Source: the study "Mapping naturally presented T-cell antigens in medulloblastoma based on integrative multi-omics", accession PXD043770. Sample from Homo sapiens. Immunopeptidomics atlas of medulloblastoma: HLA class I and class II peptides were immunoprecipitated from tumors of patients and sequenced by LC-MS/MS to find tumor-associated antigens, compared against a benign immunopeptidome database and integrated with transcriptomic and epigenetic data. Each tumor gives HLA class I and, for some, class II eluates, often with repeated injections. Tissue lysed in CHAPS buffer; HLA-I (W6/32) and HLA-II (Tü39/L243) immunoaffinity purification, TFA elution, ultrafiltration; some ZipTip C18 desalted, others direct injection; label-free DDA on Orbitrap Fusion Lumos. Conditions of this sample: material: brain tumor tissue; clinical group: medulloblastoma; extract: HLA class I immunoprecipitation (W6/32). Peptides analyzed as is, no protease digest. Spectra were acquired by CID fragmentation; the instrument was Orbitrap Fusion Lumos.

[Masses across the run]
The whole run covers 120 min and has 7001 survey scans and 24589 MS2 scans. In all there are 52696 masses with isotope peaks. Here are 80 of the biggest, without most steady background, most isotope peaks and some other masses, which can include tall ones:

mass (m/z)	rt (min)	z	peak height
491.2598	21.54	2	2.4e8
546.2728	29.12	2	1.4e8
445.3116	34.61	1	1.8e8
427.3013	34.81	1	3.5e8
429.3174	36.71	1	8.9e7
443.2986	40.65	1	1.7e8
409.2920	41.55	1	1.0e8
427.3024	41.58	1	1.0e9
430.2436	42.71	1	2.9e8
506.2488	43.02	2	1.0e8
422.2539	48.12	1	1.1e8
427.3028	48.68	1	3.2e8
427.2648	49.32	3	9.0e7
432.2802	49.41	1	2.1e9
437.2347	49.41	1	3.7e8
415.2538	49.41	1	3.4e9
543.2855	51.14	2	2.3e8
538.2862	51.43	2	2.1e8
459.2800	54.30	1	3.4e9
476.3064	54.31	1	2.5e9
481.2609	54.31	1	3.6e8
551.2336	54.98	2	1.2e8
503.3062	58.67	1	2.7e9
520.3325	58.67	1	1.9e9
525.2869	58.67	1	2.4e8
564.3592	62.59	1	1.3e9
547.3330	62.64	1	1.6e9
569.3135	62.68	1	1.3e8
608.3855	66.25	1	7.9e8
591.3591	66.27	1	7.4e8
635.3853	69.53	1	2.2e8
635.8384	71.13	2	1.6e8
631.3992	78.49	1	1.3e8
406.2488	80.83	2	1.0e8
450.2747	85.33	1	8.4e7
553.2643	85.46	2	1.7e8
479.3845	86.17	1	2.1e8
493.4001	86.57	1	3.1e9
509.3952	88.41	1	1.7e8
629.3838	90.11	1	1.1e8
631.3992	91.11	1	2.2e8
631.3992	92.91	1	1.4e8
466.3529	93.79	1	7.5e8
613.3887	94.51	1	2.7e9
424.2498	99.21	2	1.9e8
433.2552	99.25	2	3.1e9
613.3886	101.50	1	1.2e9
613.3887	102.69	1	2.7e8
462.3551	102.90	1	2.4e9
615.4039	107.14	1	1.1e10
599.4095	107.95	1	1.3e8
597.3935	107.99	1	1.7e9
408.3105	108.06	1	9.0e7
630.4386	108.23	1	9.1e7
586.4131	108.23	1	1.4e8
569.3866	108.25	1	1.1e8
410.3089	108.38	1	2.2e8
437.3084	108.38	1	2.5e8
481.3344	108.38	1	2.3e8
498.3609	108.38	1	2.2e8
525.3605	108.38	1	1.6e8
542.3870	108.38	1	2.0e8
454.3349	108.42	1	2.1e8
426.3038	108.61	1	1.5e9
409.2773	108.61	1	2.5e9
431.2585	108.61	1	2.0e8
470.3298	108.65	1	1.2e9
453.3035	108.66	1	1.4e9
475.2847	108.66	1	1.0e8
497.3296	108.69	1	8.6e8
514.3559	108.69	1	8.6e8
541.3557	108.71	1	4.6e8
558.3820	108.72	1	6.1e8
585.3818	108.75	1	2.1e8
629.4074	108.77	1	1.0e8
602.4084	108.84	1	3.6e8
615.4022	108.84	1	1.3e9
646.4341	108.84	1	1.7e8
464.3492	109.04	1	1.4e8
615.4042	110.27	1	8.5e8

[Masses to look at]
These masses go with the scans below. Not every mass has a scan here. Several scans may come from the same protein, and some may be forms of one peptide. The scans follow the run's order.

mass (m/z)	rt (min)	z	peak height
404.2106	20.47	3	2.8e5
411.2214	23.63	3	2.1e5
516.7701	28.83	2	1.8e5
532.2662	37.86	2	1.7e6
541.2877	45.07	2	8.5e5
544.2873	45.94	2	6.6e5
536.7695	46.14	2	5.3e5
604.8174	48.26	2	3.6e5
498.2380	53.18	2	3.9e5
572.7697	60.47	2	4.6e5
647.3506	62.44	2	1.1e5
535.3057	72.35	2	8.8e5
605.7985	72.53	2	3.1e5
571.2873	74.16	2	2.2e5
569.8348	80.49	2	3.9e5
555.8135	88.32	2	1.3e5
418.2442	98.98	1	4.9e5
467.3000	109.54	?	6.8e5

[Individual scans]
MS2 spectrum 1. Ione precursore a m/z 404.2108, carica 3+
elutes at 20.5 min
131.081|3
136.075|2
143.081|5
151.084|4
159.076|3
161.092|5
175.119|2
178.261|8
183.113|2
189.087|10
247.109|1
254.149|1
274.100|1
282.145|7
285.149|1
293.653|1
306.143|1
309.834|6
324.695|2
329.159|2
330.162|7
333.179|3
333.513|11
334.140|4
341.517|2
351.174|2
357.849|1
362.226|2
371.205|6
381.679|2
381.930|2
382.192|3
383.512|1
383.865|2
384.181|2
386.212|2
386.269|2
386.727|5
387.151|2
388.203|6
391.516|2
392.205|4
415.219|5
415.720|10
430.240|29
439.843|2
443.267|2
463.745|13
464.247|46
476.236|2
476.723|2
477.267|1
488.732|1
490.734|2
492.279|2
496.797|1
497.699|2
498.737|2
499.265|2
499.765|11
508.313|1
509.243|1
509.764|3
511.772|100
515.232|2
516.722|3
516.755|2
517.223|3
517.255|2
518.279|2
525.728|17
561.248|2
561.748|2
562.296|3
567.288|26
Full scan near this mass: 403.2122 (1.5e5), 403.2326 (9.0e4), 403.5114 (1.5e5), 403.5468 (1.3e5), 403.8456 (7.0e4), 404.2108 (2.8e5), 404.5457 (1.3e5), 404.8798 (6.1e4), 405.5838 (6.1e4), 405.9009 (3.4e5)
Proposed sequence: STYSSVRPASR
How sure: 99%
From: Cytospin-B (SPECC1, Q5M775)
Identified fragments:
511.772	y9++
430.240	y4
189.087	b2
386.727	y7++
161.092	a2
334.140	b3-H2O
562.296	y10++
382.192	b7-H2O++
136.075	immonium Y
175.119	y1
341.517	y9+++

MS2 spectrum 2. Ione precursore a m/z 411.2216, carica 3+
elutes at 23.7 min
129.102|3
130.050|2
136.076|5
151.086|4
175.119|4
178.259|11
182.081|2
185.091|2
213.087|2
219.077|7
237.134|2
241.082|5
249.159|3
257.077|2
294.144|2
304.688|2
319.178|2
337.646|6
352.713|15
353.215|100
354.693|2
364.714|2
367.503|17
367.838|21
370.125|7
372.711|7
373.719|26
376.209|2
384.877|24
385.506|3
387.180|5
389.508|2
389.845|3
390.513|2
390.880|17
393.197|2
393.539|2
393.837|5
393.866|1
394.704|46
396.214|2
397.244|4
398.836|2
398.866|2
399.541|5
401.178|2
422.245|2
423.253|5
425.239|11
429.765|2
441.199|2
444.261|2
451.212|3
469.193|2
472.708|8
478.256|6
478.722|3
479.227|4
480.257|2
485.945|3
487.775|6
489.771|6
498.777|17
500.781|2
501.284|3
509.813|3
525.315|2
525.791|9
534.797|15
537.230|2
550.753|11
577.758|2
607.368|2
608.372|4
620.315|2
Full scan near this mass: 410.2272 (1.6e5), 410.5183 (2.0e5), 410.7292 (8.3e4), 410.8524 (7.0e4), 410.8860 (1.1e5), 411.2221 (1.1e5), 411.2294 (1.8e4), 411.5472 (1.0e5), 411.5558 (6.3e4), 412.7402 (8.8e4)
Proposed sequence: YIRMTKEKY
How sure: 90%
From: Pre-mRNA-splicing factor RBM22 (RBM22, Q9NW64)
Identified fragments:
534.797	y8++
525.791	b8++
478.256	y7++
136.076	immonium Y
249.159	a2
182.081	y1

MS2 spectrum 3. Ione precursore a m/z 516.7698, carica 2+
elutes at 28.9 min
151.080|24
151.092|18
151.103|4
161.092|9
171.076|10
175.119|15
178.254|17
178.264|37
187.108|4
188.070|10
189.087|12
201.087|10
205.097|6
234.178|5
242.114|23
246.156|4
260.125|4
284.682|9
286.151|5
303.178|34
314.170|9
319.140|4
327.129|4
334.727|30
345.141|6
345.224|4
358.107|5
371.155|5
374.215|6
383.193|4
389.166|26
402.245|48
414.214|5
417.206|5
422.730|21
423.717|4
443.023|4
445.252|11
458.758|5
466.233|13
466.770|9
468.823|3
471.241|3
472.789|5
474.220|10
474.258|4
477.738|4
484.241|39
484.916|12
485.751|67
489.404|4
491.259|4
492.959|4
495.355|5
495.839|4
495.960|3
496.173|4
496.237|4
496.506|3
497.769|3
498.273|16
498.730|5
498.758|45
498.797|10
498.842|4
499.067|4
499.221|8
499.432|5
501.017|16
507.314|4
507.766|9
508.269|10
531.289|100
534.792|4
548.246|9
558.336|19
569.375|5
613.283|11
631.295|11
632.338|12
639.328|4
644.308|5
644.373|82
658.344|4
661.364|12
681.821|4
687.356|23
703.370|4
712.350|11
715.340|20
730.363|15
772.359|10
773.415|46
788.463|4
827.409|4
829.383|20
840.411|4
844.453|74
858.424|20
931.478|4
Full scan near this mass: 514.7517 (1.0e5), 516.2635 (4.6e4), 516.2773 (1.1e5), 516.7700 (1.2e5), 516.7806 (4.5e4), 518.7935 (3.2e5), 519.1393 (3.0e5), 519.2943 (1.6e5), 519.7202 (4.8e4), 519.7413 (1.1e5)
Proposed sequence: TSAELEVQR
How sure: 99%
From: Spondin-2 (SPON2, Q9BUD6)
Identified fragments:
531.289	y4
644.373	y5
844.453	y7
402.245	y3
773.415	y6
484.241	b5-H2O
303.178	y2
389.166	b4
242.114	b3-H2O
422.730	y7++
858.424	b8
730.363	b7
175.119	y1
189.087	b2
613.283	b6-H2O
631.295	b6
712.350	b7-H2O
508.269	precursor-H2O++ isotope
201.087	internal AE
171.076	b2-H2O
161.092	a2
507.766	precursor-H2O++
314.170	internal AEL
414.214	y7-NH3++
371.155	b4-H2O
286.151	y2-NH3
840.411	b8-H2O
931.478	y8
260.125	b3
Likely co-fragmented peptide: SSAEVIAQAR (2+), giving y2 246.156, y3 374.215, y4 445.252, b5 474.220, y5 558.336, b7 658.344

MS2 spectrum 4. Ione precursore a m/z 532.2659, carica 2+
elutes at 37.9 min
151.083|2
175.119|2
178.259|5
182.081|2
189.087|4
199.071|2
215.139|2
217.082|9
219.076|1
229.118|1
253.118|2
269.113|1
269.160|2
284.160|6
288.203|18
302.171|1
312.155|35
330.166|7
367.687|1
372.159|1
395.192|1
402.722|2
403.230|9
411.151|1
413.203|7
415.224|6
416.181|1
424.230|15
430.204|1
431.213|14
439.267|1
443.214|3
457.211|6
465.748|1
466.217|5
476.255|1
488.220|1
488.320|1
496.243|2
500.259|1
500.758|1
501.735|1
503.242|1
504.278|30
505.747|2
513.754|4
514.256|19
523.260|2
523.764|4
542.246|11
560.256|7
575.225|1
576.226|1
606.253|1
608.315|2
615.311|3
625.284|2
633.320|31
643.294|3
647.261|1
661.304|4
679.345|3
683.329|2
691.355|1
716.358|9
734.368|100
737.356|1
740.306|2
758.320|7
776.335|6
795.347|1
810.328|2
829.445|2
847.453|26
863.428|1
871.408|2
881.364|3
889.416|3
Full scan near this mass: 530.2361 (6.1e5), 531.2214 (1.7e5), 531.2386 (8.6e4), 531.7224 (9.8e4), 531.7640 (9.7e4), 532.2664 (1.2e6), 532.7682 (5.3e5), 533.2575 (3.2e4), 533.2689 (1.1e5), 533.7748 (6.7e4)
Proposed sequence: DTITETDLR
How sure: 99%
From: Pre-mRNA-splicing factor RBM22 (RBM22, Q9NW64)
Identified fragments:
734.368	y6
312.155	b3-H2O
633.320	y5
504.278	y4
847.453	y7
288.203	y2
424.230	y7++
431.213	b4
542.246	b5-H2O
403.230	y3
716.358	y6-H2O
217.082	b2
330.166	b3
413.203	b4-H2O
758.320	b7-H2O
560.256	b5
415.224	y7-H2O++
776.335	b7
661.304	b6
189.087	a2
643.294	b6-H2O
615.311	y5-H2O
889.416	b8
829.445	y7-H2O
175.119	y1
871.408	b8-H2O
199.071	b2-H2O
523.260	precursor-H2O++
215.139	internal TI
229.118	internal DL
302.171	a3
465.748	y8-H2O++
367.687	y6++

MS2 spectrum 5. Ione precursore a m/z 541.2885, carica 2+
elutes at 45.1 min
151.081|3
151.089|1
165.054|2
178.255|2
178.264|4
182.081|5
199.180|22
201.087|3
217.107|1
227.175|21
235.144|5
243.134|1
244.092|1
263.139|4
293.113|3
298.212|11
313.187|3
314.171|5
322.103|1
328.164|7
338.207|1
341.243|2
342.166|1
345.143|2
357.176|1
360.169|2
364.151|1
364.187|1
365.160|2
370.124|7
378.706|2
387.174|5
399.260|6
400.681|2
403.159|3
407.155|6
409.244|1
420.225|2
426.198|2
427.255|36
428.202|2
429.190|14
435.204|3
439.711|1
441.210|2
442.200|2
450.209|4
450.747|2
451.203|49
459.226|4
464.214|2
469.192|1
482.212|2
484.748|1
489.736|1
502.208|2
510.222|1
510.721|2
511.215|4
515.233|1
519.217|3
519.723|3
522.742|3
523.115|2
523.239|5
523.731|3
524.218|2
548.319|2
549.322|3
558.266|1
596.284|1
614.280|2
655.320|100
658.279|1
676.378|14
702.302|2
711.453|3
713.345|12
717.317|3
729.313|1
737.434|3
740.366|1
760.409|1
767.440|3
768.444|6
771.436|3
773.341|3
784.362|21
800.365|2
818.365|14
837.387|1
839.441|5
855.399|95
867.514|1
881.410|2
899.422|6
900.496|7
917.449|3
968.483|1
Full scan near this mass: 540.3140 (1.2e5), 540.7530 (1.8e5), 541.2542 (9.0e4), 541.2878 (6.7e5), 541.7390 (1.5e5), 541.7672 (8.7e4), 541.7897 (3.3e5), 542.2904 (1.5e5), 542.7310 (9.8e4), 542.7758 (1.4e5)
Proposed sequence: IIAEPGRYY
How sure: 99%
From: Ornithine decarboxylase (ODC1, P11926)
Identified fragments:
655.320	y5
855.399	y7
427.255	b4
199.180	a2
227.175	b2
784.362	y6
298.212	b3
900.496	b8
328.164	y5++
399.260	a4
182.081	y1
314.171	internal IAE
201.087	internal AE
737.434	b7
450.747	b8++
428.202	y7++
345.143	y2
484.748	y8++
968.483	y8
558.266	y4
409.244	b4-H2O
837.387	y7-H2O

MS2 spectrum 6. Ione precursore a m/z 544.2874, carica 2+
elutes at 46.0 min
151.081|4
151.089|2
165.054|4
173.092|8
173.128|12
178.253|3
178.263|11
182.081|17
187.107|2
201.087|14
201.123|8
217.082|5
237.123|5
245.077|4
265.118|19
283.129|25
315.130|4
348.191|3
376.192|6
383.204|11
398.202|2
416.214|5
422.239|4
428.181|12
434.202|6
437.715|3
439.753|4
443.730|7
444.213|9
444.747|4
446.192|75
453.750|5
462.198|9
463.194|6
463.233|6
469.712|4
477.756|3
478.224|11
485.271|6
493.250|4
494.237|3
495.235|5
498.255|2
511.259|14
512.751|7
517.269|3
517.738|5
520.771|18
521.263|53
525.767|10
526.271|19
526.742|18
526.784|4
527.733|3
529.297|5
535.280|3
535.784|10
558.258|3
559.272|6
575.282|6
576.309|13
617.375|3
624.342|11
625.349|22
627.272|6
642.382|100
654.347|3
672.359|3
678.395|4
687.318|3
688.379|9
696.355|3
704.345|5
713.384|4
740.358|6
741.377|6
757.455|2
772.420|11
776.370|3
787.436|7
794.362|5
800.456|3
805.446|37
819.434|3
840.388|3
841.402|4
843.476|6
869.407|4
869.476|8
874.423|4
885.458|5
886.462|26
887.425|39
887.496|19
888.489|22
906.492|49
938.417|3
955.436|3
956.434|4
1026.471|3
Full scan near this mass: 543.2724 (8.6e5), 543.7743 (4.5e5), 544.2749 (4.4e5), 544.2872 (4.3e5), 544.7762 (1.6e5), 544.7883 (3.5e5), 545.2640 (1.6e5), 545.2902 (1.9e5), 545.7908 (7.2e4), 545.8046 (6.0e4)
Proposed sequence: AESKLIYTY
How sure: 99%
From: Unconventional myosin-Vc (MYO5C, Q9NQX4)
Identified fragments:
642.382	b6
446.192	y3
906.492	b8
805.446	b7
283.129	y2
888.489	b8-H2O
625.349	b6-NH3
265.118	y2-H2O
182.081	y1
201.087	b2
428.181	y3-H2O
869.476	y7-H2O
173.092	a2
787.436	b7-H2O
559.272	y4
453.750	b8++
416.214	b4
529.297	b5
217.082	internal ES
444.747	b8-H2O++
654.347	y5-H2O
800.456	y6
672.359	y5
535.280	precursor-H2O++
398.202	b4-H2O
Likely co-fragmented peptide: AENFIQHNL (2+), giving b3 315.130, y3 383.204, b4 462.198, y4 511.259, b5 575.282, y5 624.342, y7 885.458

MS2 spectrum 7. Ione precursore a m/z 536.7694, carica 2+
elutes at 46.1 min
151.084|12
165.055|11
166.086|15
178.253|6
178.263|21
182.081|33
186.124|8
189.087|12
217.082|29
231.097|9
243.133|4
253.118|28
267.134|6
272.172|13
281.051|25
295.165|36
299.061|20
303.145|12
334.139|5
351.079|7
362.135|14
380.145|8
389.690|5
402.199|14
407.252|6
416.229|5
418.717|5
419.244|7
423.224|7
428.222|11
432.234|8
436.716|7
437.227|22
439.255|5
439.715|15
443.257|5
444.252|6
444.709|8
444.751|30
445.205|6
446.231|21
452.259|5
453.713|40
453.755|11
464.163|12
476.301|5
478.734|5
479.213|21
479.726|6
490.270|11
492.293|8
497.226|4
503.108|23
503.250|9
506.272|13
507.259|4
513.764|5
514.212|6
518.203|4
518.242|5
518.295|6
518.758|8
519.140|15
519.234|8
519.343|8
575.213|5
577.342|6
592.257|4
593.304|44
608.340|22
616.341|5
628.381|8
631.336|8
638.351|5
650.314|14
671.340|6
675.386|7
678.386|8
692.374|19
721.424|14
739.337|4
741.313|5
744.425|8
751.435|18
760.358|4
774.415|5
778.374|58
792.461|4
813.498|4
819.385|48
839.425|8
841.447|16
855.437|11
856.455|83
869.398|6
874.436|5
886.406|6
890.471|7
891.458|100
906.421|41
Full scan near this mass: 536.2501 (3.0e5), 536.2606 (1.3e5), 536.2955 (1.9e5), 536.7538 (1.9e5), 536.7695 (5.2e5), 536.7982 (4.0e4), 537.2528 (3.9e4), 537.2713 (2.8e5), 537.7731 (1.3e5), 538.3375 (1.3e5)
Proposed sequence: SEGKTFQLY
How sure: 99%
From: Mitogen-activated protein kinase kinase kinase kinase 5 (MAP4K5, Q9Y4K4)
Identified fragments:
891.458	b8
856.455	y7
778.374	b7
295.165	y2
182.081	y1
217.082	b2
437.227	b8-H2O++
446.231	b8++
402.199	b4
650.314	b6
189.087	a2
503.250	b5
839.425	y7-NH3
423.224	y3
671.340	y5
389.690	b7++
874.436	b8-NH3
760.358	b7-H2O

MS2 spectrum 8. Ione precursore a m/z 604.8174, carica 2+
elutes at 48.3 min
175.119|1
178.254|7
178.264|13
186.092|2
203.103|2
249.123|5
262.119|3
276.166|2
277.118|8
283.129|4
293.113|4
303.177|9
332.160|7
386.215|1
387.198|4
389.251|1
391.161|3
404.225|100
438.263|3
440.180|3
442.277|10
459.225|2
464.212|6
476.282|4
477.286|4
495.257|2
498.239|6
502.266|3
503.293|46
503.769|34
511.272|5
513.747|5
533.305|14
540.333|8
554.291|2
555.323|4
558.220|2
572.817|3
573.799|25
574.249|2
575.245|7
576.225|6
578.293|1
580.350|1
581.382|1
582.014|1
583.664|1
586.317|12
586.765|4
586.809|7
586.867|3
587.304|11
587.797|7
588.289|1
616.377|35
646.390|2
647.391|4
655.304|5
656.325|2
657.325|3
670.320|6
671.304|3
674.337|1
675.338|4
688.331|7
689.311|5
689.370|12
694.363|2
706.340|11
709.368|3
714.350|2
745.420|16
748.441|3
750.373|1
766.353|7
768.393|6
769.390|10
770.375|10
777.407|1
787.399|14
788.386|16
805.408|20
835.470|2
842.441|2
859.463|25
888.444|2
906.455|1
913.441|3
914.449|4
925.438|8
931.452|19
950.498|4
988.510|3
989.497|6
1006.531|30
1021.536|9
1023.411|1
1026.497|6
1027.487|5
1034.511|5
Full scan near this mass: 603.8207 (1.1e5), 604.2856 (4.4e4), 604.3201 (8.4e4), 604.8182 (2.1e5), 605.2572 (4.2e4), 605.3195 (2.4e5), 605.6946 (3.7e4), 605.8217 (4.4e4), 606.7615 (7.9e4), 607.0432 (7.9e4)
Proposed sequence: TTFNELVTQR
How sure: 99%
From: DnaJ homolog subfamily C member 10 (DNAJC10, Q8IXB1)
Identified fragments:
404.225	y3
503.293	y4
616.377	y5
503.769	y8++
1006.531	y8
859.463	y7
805.408	b7
745.420	y6
788.386	b7-NH3
787.399	b7-H2O
706.340	b6
303.177	y2
332.160	b3-H2O
575.245	b5-H2O
688.331	b6-H2O
576.225	b5-NH3
464.212	b4
989.497	y8-NH3
689.311	b6-NH3
249.123	internal TF
1034.511	b9
387.198	y3-NH3
262.119	internal FN
391.161	internal FNE
888.444	b8-H2O
203.103	b2
554.291	y9++
495.257	y8-NH3++
842.441	y7-NH3
386.215	y3-H2O
906.455	b8
175.119	y1
Likely co-fragmented peptide: FEYIRSETY (2+), giving b2 277.118, y2 283.129, b3 440.180, y5 655.304, b5 709.368, y6 768.393, b7 925.438, y7 931.452

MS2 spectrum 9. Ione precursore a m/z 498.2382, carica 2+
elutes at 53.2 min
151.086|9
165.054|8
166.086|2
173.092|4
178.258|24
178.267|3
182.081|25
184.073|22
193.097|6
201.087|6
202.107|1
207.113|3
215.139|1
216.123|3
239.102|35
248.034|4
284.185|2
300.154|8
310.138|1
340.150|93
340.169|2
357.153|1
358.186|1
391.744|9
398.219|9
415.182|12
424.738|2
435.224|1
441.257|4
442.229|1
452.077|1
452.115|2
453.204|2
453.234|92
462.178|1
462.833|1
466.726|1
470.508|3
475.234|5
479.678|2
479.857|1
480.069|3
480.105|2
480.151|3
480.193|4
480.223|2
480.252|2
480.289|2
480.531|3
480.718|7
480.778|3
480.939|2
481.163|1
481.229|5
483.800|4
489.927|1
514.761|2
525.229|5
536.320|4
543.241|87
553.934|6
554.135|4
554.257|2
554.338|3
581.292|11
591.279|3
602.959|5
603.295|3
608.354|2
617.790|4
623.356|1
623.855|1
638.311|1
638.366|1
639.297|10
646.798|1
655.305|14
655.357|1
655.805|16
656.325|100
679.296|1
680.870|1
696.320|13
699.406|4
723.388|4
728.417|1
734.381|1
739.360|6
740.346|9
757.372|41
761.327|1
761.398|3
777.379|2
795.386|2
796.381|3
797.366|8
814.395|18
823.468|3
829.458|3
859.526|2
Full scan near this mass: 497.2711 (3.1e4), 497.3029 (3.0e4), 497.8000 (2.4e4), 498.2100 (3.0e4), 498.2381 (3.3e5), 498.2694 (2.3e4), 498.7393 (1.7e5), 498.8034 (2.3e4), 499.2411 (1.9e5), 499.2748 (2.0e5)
Proposed sequence: AEVDQITGY
How sure: 99%
From: cGMP-specific 3',5'-cyclic phosphodiesterase (PDE5A, O76074)
Identified fragments:
656.325	b6
340.150	y3
453.234	y4
543.241	b5
757.372	b7
239.102	y2
182.081	y1
814.395	b8
696.320	y6
415.182	b4
581.292	y5
639.297	b6-NH3
740.346	b7-NH3
797.366	b8-NH3
300.154	b3
201.087	b2
739.360	b7-H2O
525.229	b5-H2O
173.092	a2
796.381	b8-H2O
795.386	y7
777.379	y7-H2O
638.311	b6-H2O
679.296	y6-NH3
215.139	internal IT
435.224	y4-H2O

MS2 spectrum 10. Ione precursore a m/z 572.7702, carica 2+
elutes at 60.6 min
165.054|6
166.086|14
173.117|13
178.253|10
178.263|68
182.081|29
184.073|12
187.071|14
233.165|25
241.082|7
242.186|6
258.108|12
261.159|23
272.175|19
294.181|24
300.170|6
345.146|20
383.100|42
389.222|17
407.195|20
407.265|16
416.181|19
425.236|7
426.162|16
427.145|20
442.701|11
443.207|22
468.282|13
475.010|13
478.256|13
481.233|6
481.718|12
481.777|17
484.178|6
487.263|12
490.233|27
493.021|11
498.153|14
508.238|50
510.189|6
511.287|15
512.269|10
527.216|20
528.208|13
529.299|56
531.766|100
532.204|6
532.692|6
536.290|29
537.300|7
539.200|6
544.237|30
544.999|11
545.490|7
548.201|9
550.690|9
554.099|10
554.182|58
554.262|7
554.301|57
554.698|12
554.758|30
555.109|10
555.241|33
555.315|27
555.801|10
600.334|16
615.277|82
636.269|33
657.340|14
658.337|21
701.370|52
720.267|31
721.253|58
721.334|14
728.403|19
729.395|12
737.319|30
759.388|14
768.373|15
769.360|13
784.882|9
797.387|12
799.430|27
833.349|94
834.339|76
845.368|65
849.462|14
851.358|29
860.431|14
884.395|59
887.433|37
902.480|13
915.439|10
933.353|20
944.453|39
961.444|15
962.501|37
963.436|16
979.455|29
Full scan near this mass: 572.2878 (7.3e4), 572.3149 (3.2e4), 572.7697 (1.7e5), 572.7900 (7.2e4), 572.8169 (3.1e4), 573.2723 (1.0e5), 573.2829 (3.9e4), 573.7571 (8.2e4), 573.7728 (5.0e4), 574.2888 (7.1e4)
Proposed sequence: QEGEFM[Oxidation]LKF
How sure: 99%
From: Tripartite motif-containing protein 2 (TRIM2, Q9C040)
Identified fragments:
833.349	b7-H2O
834.339	b7-NH3
721.253	b6-NH3
554.301	y4
701.370	y5
887.433	y7
720.267	b6-H2O
979.455	b8
851.358	b7
536.290	y4-H2O
490.233	b8++
294.181	y2
407.195	y6-NH3++
427.145	b4-NH3
389.222	internal M[Oxidation]LK
426.162	b4-H2O
407.265	y3
961.444	b8-H2O
166.086	y1
258.108	b2
481.718	b8-NH3++
241.082	b2-NH3

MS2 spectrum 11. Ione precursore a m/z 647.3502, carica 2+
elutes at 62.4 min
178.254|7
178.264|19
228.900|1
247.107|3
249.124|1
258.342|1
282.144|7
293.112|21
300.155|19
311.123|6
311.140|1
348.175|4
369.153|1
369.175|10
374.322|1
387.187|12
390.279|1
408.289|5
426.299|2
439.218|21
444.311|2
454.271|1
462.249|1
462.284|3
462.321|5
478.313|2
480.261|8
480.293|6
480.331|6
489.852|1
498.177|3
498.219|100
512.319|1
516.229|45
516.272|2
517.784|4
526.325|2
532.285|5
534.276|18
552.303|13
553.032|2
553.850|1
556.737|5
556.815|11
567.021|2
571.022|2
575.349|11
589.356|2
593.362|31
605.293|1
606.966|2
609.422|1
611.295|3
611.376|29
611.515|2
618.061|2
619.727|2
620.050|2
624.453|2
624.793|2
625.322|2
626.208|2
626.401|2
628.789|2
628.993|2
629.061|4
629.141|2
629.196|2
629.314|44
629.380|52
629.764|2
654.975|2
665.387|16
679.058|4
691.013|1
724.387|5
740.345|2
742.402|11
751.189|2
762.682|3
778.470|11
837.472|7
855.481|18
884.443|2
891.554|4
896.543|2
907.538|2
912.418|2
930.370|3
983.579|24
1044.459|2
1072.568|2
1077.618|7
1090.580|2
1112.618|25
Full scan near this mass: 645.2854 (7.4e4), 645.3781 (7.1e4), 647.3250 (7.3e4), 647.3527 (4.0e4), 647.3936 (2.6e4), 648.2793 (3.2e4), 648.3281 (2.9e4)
Proposed sequence: SEGEIIILKEY
How sure: 99%
From: SH3 domain-containing protein 19 (SH3D19, Q5HYK7)
Identified fragments:
498.219	b5-H2O
516.229	b5
629.314	b6
1112.618	b10
983.579	b9
439.218	y3
293.112	y2-H2O
300.155	internal GEI
855.481	b8
665.387	y5
552.303	y4
556.815	b10++
778.470	y6
742.402	b7
837.472	b8-H2O
1077.618	y9
282.144	internal GEI-H2O
311.123	y2
724.387	b7-H2O
891.554	y7

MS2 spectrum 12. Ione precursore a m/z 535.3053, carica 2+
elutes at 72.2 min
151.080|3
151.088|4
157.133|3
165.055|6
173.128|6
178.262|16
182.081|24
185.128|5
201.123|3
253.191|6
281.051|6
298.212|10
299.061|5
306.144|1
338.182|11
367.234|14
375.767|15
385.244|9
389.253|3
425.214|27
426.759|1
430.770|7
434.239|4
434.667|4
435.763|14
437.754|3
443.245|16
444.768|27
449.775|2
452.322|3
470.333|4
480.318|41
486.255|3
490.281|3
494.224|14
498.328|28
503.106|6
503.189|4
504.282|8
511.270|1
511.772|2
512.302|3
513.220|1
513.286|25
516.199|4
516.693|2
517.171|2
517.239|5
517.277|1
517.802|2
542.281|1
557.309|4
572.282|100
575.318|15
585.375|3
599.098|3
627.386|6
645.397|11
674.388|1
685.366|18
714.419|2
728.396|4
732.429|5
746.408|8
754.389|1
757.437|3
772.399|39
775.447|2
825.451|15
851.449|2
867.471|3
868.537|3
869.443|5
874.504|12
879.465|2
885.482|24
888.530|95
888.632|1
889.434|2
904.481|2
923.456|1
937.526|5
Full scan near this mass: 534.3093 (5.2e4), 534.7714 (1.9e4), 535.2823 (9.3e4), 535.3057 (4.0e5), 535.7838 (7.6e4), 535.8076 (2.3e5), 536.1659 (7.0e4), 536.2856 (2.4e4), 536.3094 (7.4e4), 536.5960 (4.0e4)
Proposed sequence: ALLSIFSRY
How sure: 99%
From: Integrator complex subunit 1 (INTS1, Q8N201)
Identified fragments:
572.282	y4
888.530	b8
480.318	b5-H2O
772.399	y6
498.328	b5
444.768	b8++
425.214	y3
885.482	y7
182.081	y1
685.366	y5
443.245	y7++
435.763	b8-H2O++
367.234	b4-H2O
338.182	y2
645.397	b6
298.212	b3
385.244	b4
173.128	internal LS-CO
627.386	b6-H2O
732.429	b7
185.128	b2
434.239	y7-H2O++
470.333	a5
157.133	a2
201.123	internal LS
867.471	y7-H2O
714.419	b7-H2O
754.389	y6-H2O

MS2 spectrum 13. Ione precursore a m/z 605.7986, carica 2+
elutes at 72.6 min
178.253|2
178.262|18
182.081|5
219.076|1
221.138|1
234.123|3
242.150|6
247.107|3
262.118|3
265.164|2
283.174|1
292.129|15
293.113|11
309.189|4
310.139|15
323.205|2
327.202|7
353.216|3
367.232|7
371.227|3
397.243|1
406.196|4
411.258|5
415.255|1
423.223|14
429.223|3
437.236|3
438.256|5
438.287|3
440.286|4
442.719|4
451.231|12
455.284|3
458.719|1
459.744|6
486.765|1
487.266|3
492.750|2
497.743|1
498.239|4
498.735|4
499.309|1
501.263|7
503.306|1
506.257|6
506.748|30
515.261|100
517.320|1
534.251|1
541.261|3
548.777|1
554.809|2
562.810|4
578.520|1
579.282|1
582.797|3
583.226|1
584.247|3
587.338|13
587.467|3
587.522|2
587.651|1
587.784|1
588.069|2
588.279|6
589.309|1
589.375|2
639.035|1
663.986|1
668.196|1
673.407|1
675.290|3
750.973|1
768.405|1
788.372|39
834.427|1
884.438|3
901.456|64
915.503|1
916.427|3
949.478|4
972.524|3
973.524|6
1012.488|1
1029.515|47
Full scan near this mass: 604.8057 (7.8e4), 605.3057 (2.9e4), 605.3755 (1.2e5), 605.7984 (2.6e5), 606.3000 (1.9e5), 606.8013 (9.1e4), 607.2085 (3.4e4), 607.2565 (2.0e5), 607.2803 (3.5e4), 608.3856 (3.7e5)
Proposed sequence: NFEHFLLQY
How sure: 99%
From: Mitochondrial tRNA-specific 2-thiouridylase 1 (TRMU, O75648)
Identified fragments:
515.261	b8++
901.456	b7
1029.515	b8
788.372	b6
506.748	b8-NH3++
292.129	y2-H2O
310.139	y2
423.223	y3
451.231	b7++
293.113	y2-NH3
506.257	b8-H2O++
242.150	internal LQ
182.081	y1
442.719	b7-NH3++
949.478	y7
406.196	y3-NH3
675.290	b5
262.118	b2
234.123	a2
548.777	y8++
1012.488	b8-NH3

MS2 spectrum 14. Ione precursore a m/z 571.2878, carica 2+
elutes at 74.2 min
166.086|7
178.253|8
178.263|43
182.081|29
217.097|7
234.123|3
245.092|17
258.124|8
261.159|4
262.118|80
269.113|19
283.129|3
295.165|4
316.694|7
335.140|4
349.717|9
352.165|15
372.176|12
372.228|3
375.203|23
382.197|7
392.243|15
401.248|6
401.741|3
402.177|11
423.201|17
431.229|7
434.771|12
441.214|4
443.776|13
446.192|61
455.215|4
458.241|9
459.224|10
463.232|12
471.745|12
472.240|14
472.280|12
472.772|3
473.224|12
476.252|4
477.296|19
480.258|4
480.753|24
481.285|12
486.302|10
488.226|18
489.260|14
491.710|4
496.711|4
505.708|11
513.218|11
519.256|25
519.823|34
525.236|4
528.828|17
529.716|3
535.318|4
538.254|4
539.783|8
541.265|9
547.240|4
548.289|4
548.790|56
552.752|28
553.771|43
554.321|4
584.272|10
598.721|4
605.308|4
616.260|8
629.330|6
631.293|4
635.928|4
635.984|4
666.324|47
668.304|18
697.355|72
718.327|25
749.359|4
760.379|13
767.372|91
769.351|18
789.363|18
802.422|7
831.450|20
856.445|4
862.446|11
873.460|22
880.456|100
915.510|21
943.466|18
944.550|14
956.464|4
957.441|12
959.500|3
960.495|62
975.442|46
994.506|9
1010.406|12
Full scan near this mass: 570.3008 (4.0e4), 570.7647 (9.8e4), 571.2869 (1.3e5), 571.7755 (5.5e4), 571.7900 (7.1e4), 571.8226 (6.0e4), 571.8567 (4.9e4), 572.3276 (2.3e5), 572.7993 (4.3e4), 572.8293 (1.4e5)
Proposed sequence: FNLTFHLSY
How sure: 99%
From: Beta-1,4-galactosyltransferase 4 (B4GALT4, O60513)
Identified fragments:
880.456	y7
767.372	y6
262.118	b2
960.495	b8
666.324	y5
182.081	y1
519.256	y4
480.753	b8++
375.203	b3
873.460	b7
269.113	y2
943.466	b8-NH3
245.092	b2-NH3
472.240	b8-NH3++
760.379	b6
372.176	b6-NH3++
471.745	b8-H2O++
862.446	y7-H2O
459.224	b4-NH3
994.506	y8
458.241	b4-H2O
382.197	y3
749.359	y6-H2O
605.308	b5-H2O
476.252	b4
234.123	a2
Likely co-fragmented peptide: EEITTGSAWF (2+), giving y1 166.086, y2 352.165, y3 423.201, b4 473.224, b6 631.293, y6 668.304, b7 718.327, y7 769.351, b8 789.363, b9 975.442

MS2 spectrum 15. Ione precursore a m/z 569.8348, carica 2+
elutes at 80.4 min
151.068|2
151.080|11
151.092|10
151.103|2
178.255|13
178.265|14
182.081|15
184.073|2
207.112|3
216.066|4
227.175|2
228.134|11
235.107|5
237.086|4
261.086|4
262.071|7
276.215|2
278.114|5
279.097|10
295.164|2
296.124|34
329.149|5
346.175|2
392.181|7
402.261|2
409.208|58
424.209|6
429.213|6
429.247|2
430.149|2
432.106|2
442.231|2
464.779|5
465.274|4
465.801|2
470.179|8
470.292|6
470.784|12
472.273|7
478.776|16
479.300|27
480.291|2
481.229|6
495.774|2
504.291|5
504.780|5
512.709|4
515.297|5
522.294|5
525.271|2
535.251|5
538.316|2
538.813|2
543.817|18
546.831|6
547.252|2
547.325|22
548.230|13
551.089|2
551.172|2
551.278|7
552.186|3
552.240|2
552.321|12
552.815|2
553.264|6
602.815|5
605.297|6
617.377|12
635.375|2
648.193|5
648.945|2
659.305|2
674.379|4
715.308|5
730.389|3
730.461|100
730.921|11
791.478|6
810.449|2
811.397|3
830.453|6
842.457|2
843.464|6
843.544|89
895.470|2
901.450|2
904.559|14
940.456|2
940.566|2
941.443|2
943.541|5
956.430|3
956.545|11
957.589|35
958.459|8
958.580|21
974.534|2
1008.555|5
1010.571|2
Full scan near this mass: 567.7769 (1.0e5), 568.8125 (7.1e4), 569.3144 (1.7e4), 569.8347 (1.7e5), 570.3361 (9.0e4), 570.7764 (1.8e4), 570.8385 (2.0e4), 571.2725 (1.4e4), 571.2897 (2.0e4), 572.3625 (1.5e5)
Proposed sequence: SFIRLLLNY
How sure: 99%
From: Integrator complex subunit 1 (INTS1, Q8N201)
Identified fragments:
730.461	b6
843.544	b7
409.208	y3
957.589	b8
296.124	y2
479.300	b8++
182.081	y1
904.559	y7
470.784	b8-NH3++
617.377	b5
228.134	internal LN
279.097	y2-NH3
392.181	y3-NH3
791.478	y6
470.292	b8-H2O++
504.291	b4
522.294	y4
278.114	y2-H2O
235.107	b2
207.112	a2
635.375	y5
940.566	b8-NH3
227.175	internal LL
Likely co-fragmented peptide: AFTNTYLFY (2+), giving y2 329.149, y3 442.231, b5 535.251, y4 605.297, b7 811.397

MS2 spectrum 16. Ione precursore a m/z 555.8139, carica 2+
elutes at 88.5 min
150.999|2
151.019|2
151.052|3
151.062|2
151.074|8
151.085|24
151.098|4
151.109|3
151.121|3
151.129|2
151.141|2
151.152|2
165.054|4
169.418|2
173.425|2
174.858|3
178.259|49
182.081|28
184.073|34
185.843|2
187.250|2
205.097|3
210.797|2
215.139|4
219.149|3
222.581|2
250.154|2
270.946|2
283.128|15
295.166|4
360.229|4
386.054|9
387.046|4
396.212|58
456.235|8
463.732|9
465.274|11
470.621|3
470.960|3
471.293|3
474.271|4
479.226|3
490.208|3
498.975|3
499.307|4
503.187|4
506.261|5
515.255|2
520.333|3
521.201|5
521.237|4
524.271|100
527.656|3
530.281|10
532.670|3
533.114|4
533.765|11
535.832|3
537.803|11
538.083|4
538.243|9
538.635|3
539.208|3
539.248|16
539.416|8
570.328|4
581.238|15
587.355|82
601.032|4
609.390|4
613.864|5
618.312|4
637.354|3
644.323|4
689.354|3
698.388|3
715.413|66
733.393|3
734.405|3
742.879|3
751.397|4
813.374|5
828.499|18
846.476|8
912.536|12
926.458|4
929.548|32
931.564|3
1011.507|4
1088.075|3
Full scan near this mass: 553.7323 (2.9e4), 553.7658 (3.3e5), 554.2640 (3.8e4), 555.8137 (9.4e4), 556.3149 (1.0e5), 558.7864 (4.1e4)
Proposed sequence: FVLNIQLTY
How sure: 99%
From: Unconventional myosin-Vc (MYO5C, Q9NQX4)
Identified fragments:
524.271	y4
587.355	b5
715.413	b6
396.212	y3
929.548	b8
182.081	y1
828.499	b7
283.128	y2
846.476	y7-H2O
506.261	y4-H2O
215.139	internal LT
751.397	y6
570.328	b5-NH3
360.229	b3
474.271	b4
698.388	b6-NH3
637.354	y5
219.149	a2
733.393	y6-H2O

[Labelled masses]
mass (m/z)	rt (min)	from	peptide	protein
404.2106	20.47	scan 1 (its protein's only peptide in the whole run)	STYSSVRPASR	SPECC1 (rests on one peptide)
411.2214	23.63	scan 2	YIRMTKEKY	RBM22
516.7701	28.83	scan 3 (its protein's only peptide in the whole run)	TSAELEVQR	SPON2 (rests on one peptide)
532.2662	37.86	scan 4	DTITETDLR	RBM22
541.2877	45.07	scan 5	IIAEPGRYY	ODC1
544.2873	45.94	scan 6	AESKLIYTY	MYO5C
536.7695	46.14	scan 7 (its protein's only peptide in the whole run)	SEGKTFQLY	MAP4K5 (rests on one peptide)
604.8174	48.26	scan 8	TTFNELVTQR	DNAJC10
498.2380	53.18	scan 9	AEVDQITGY	PDE5A
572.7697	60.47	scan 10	QEGEFM[Oxidation]LKF	TRIM2
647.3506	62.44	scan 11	SEGEIIILKEY	SH3D19
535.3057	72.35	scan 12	ALLSIFSRY	INTS1
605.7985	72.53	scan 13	NFEHFLLQY	TRMU
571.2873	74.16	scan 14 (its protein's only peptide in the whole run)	FNLTFHLSY	B4GALT4 (rests on one peptide)
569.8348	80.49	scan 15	SFIRLLLNY	INTS1
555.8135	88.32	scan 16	FVLNIQLTY	MYO5C
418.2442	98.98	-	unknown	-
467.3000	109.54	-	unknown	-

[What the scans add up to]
- Scans 2 and 4: 2 peptides of Pre-mRNA-splicing factor RBM22 (RBM22, Q9NW64). These scans cover residues 33-41 and 241-249 of its 420 residues.
- Scans 6 and 16: 2 peptides of Unconventional myosin-Vc (MYO5C, Q9NQX4). These scans cover residues 92-100 and 881-889 of its 1742 residues.
- Scans 12 and 15: 2 peptides of Integrator complex subunit 1 (INTS1, Q8N201). These scans cover residues 1119-1127 and 1937-1945 of its 2190 residues.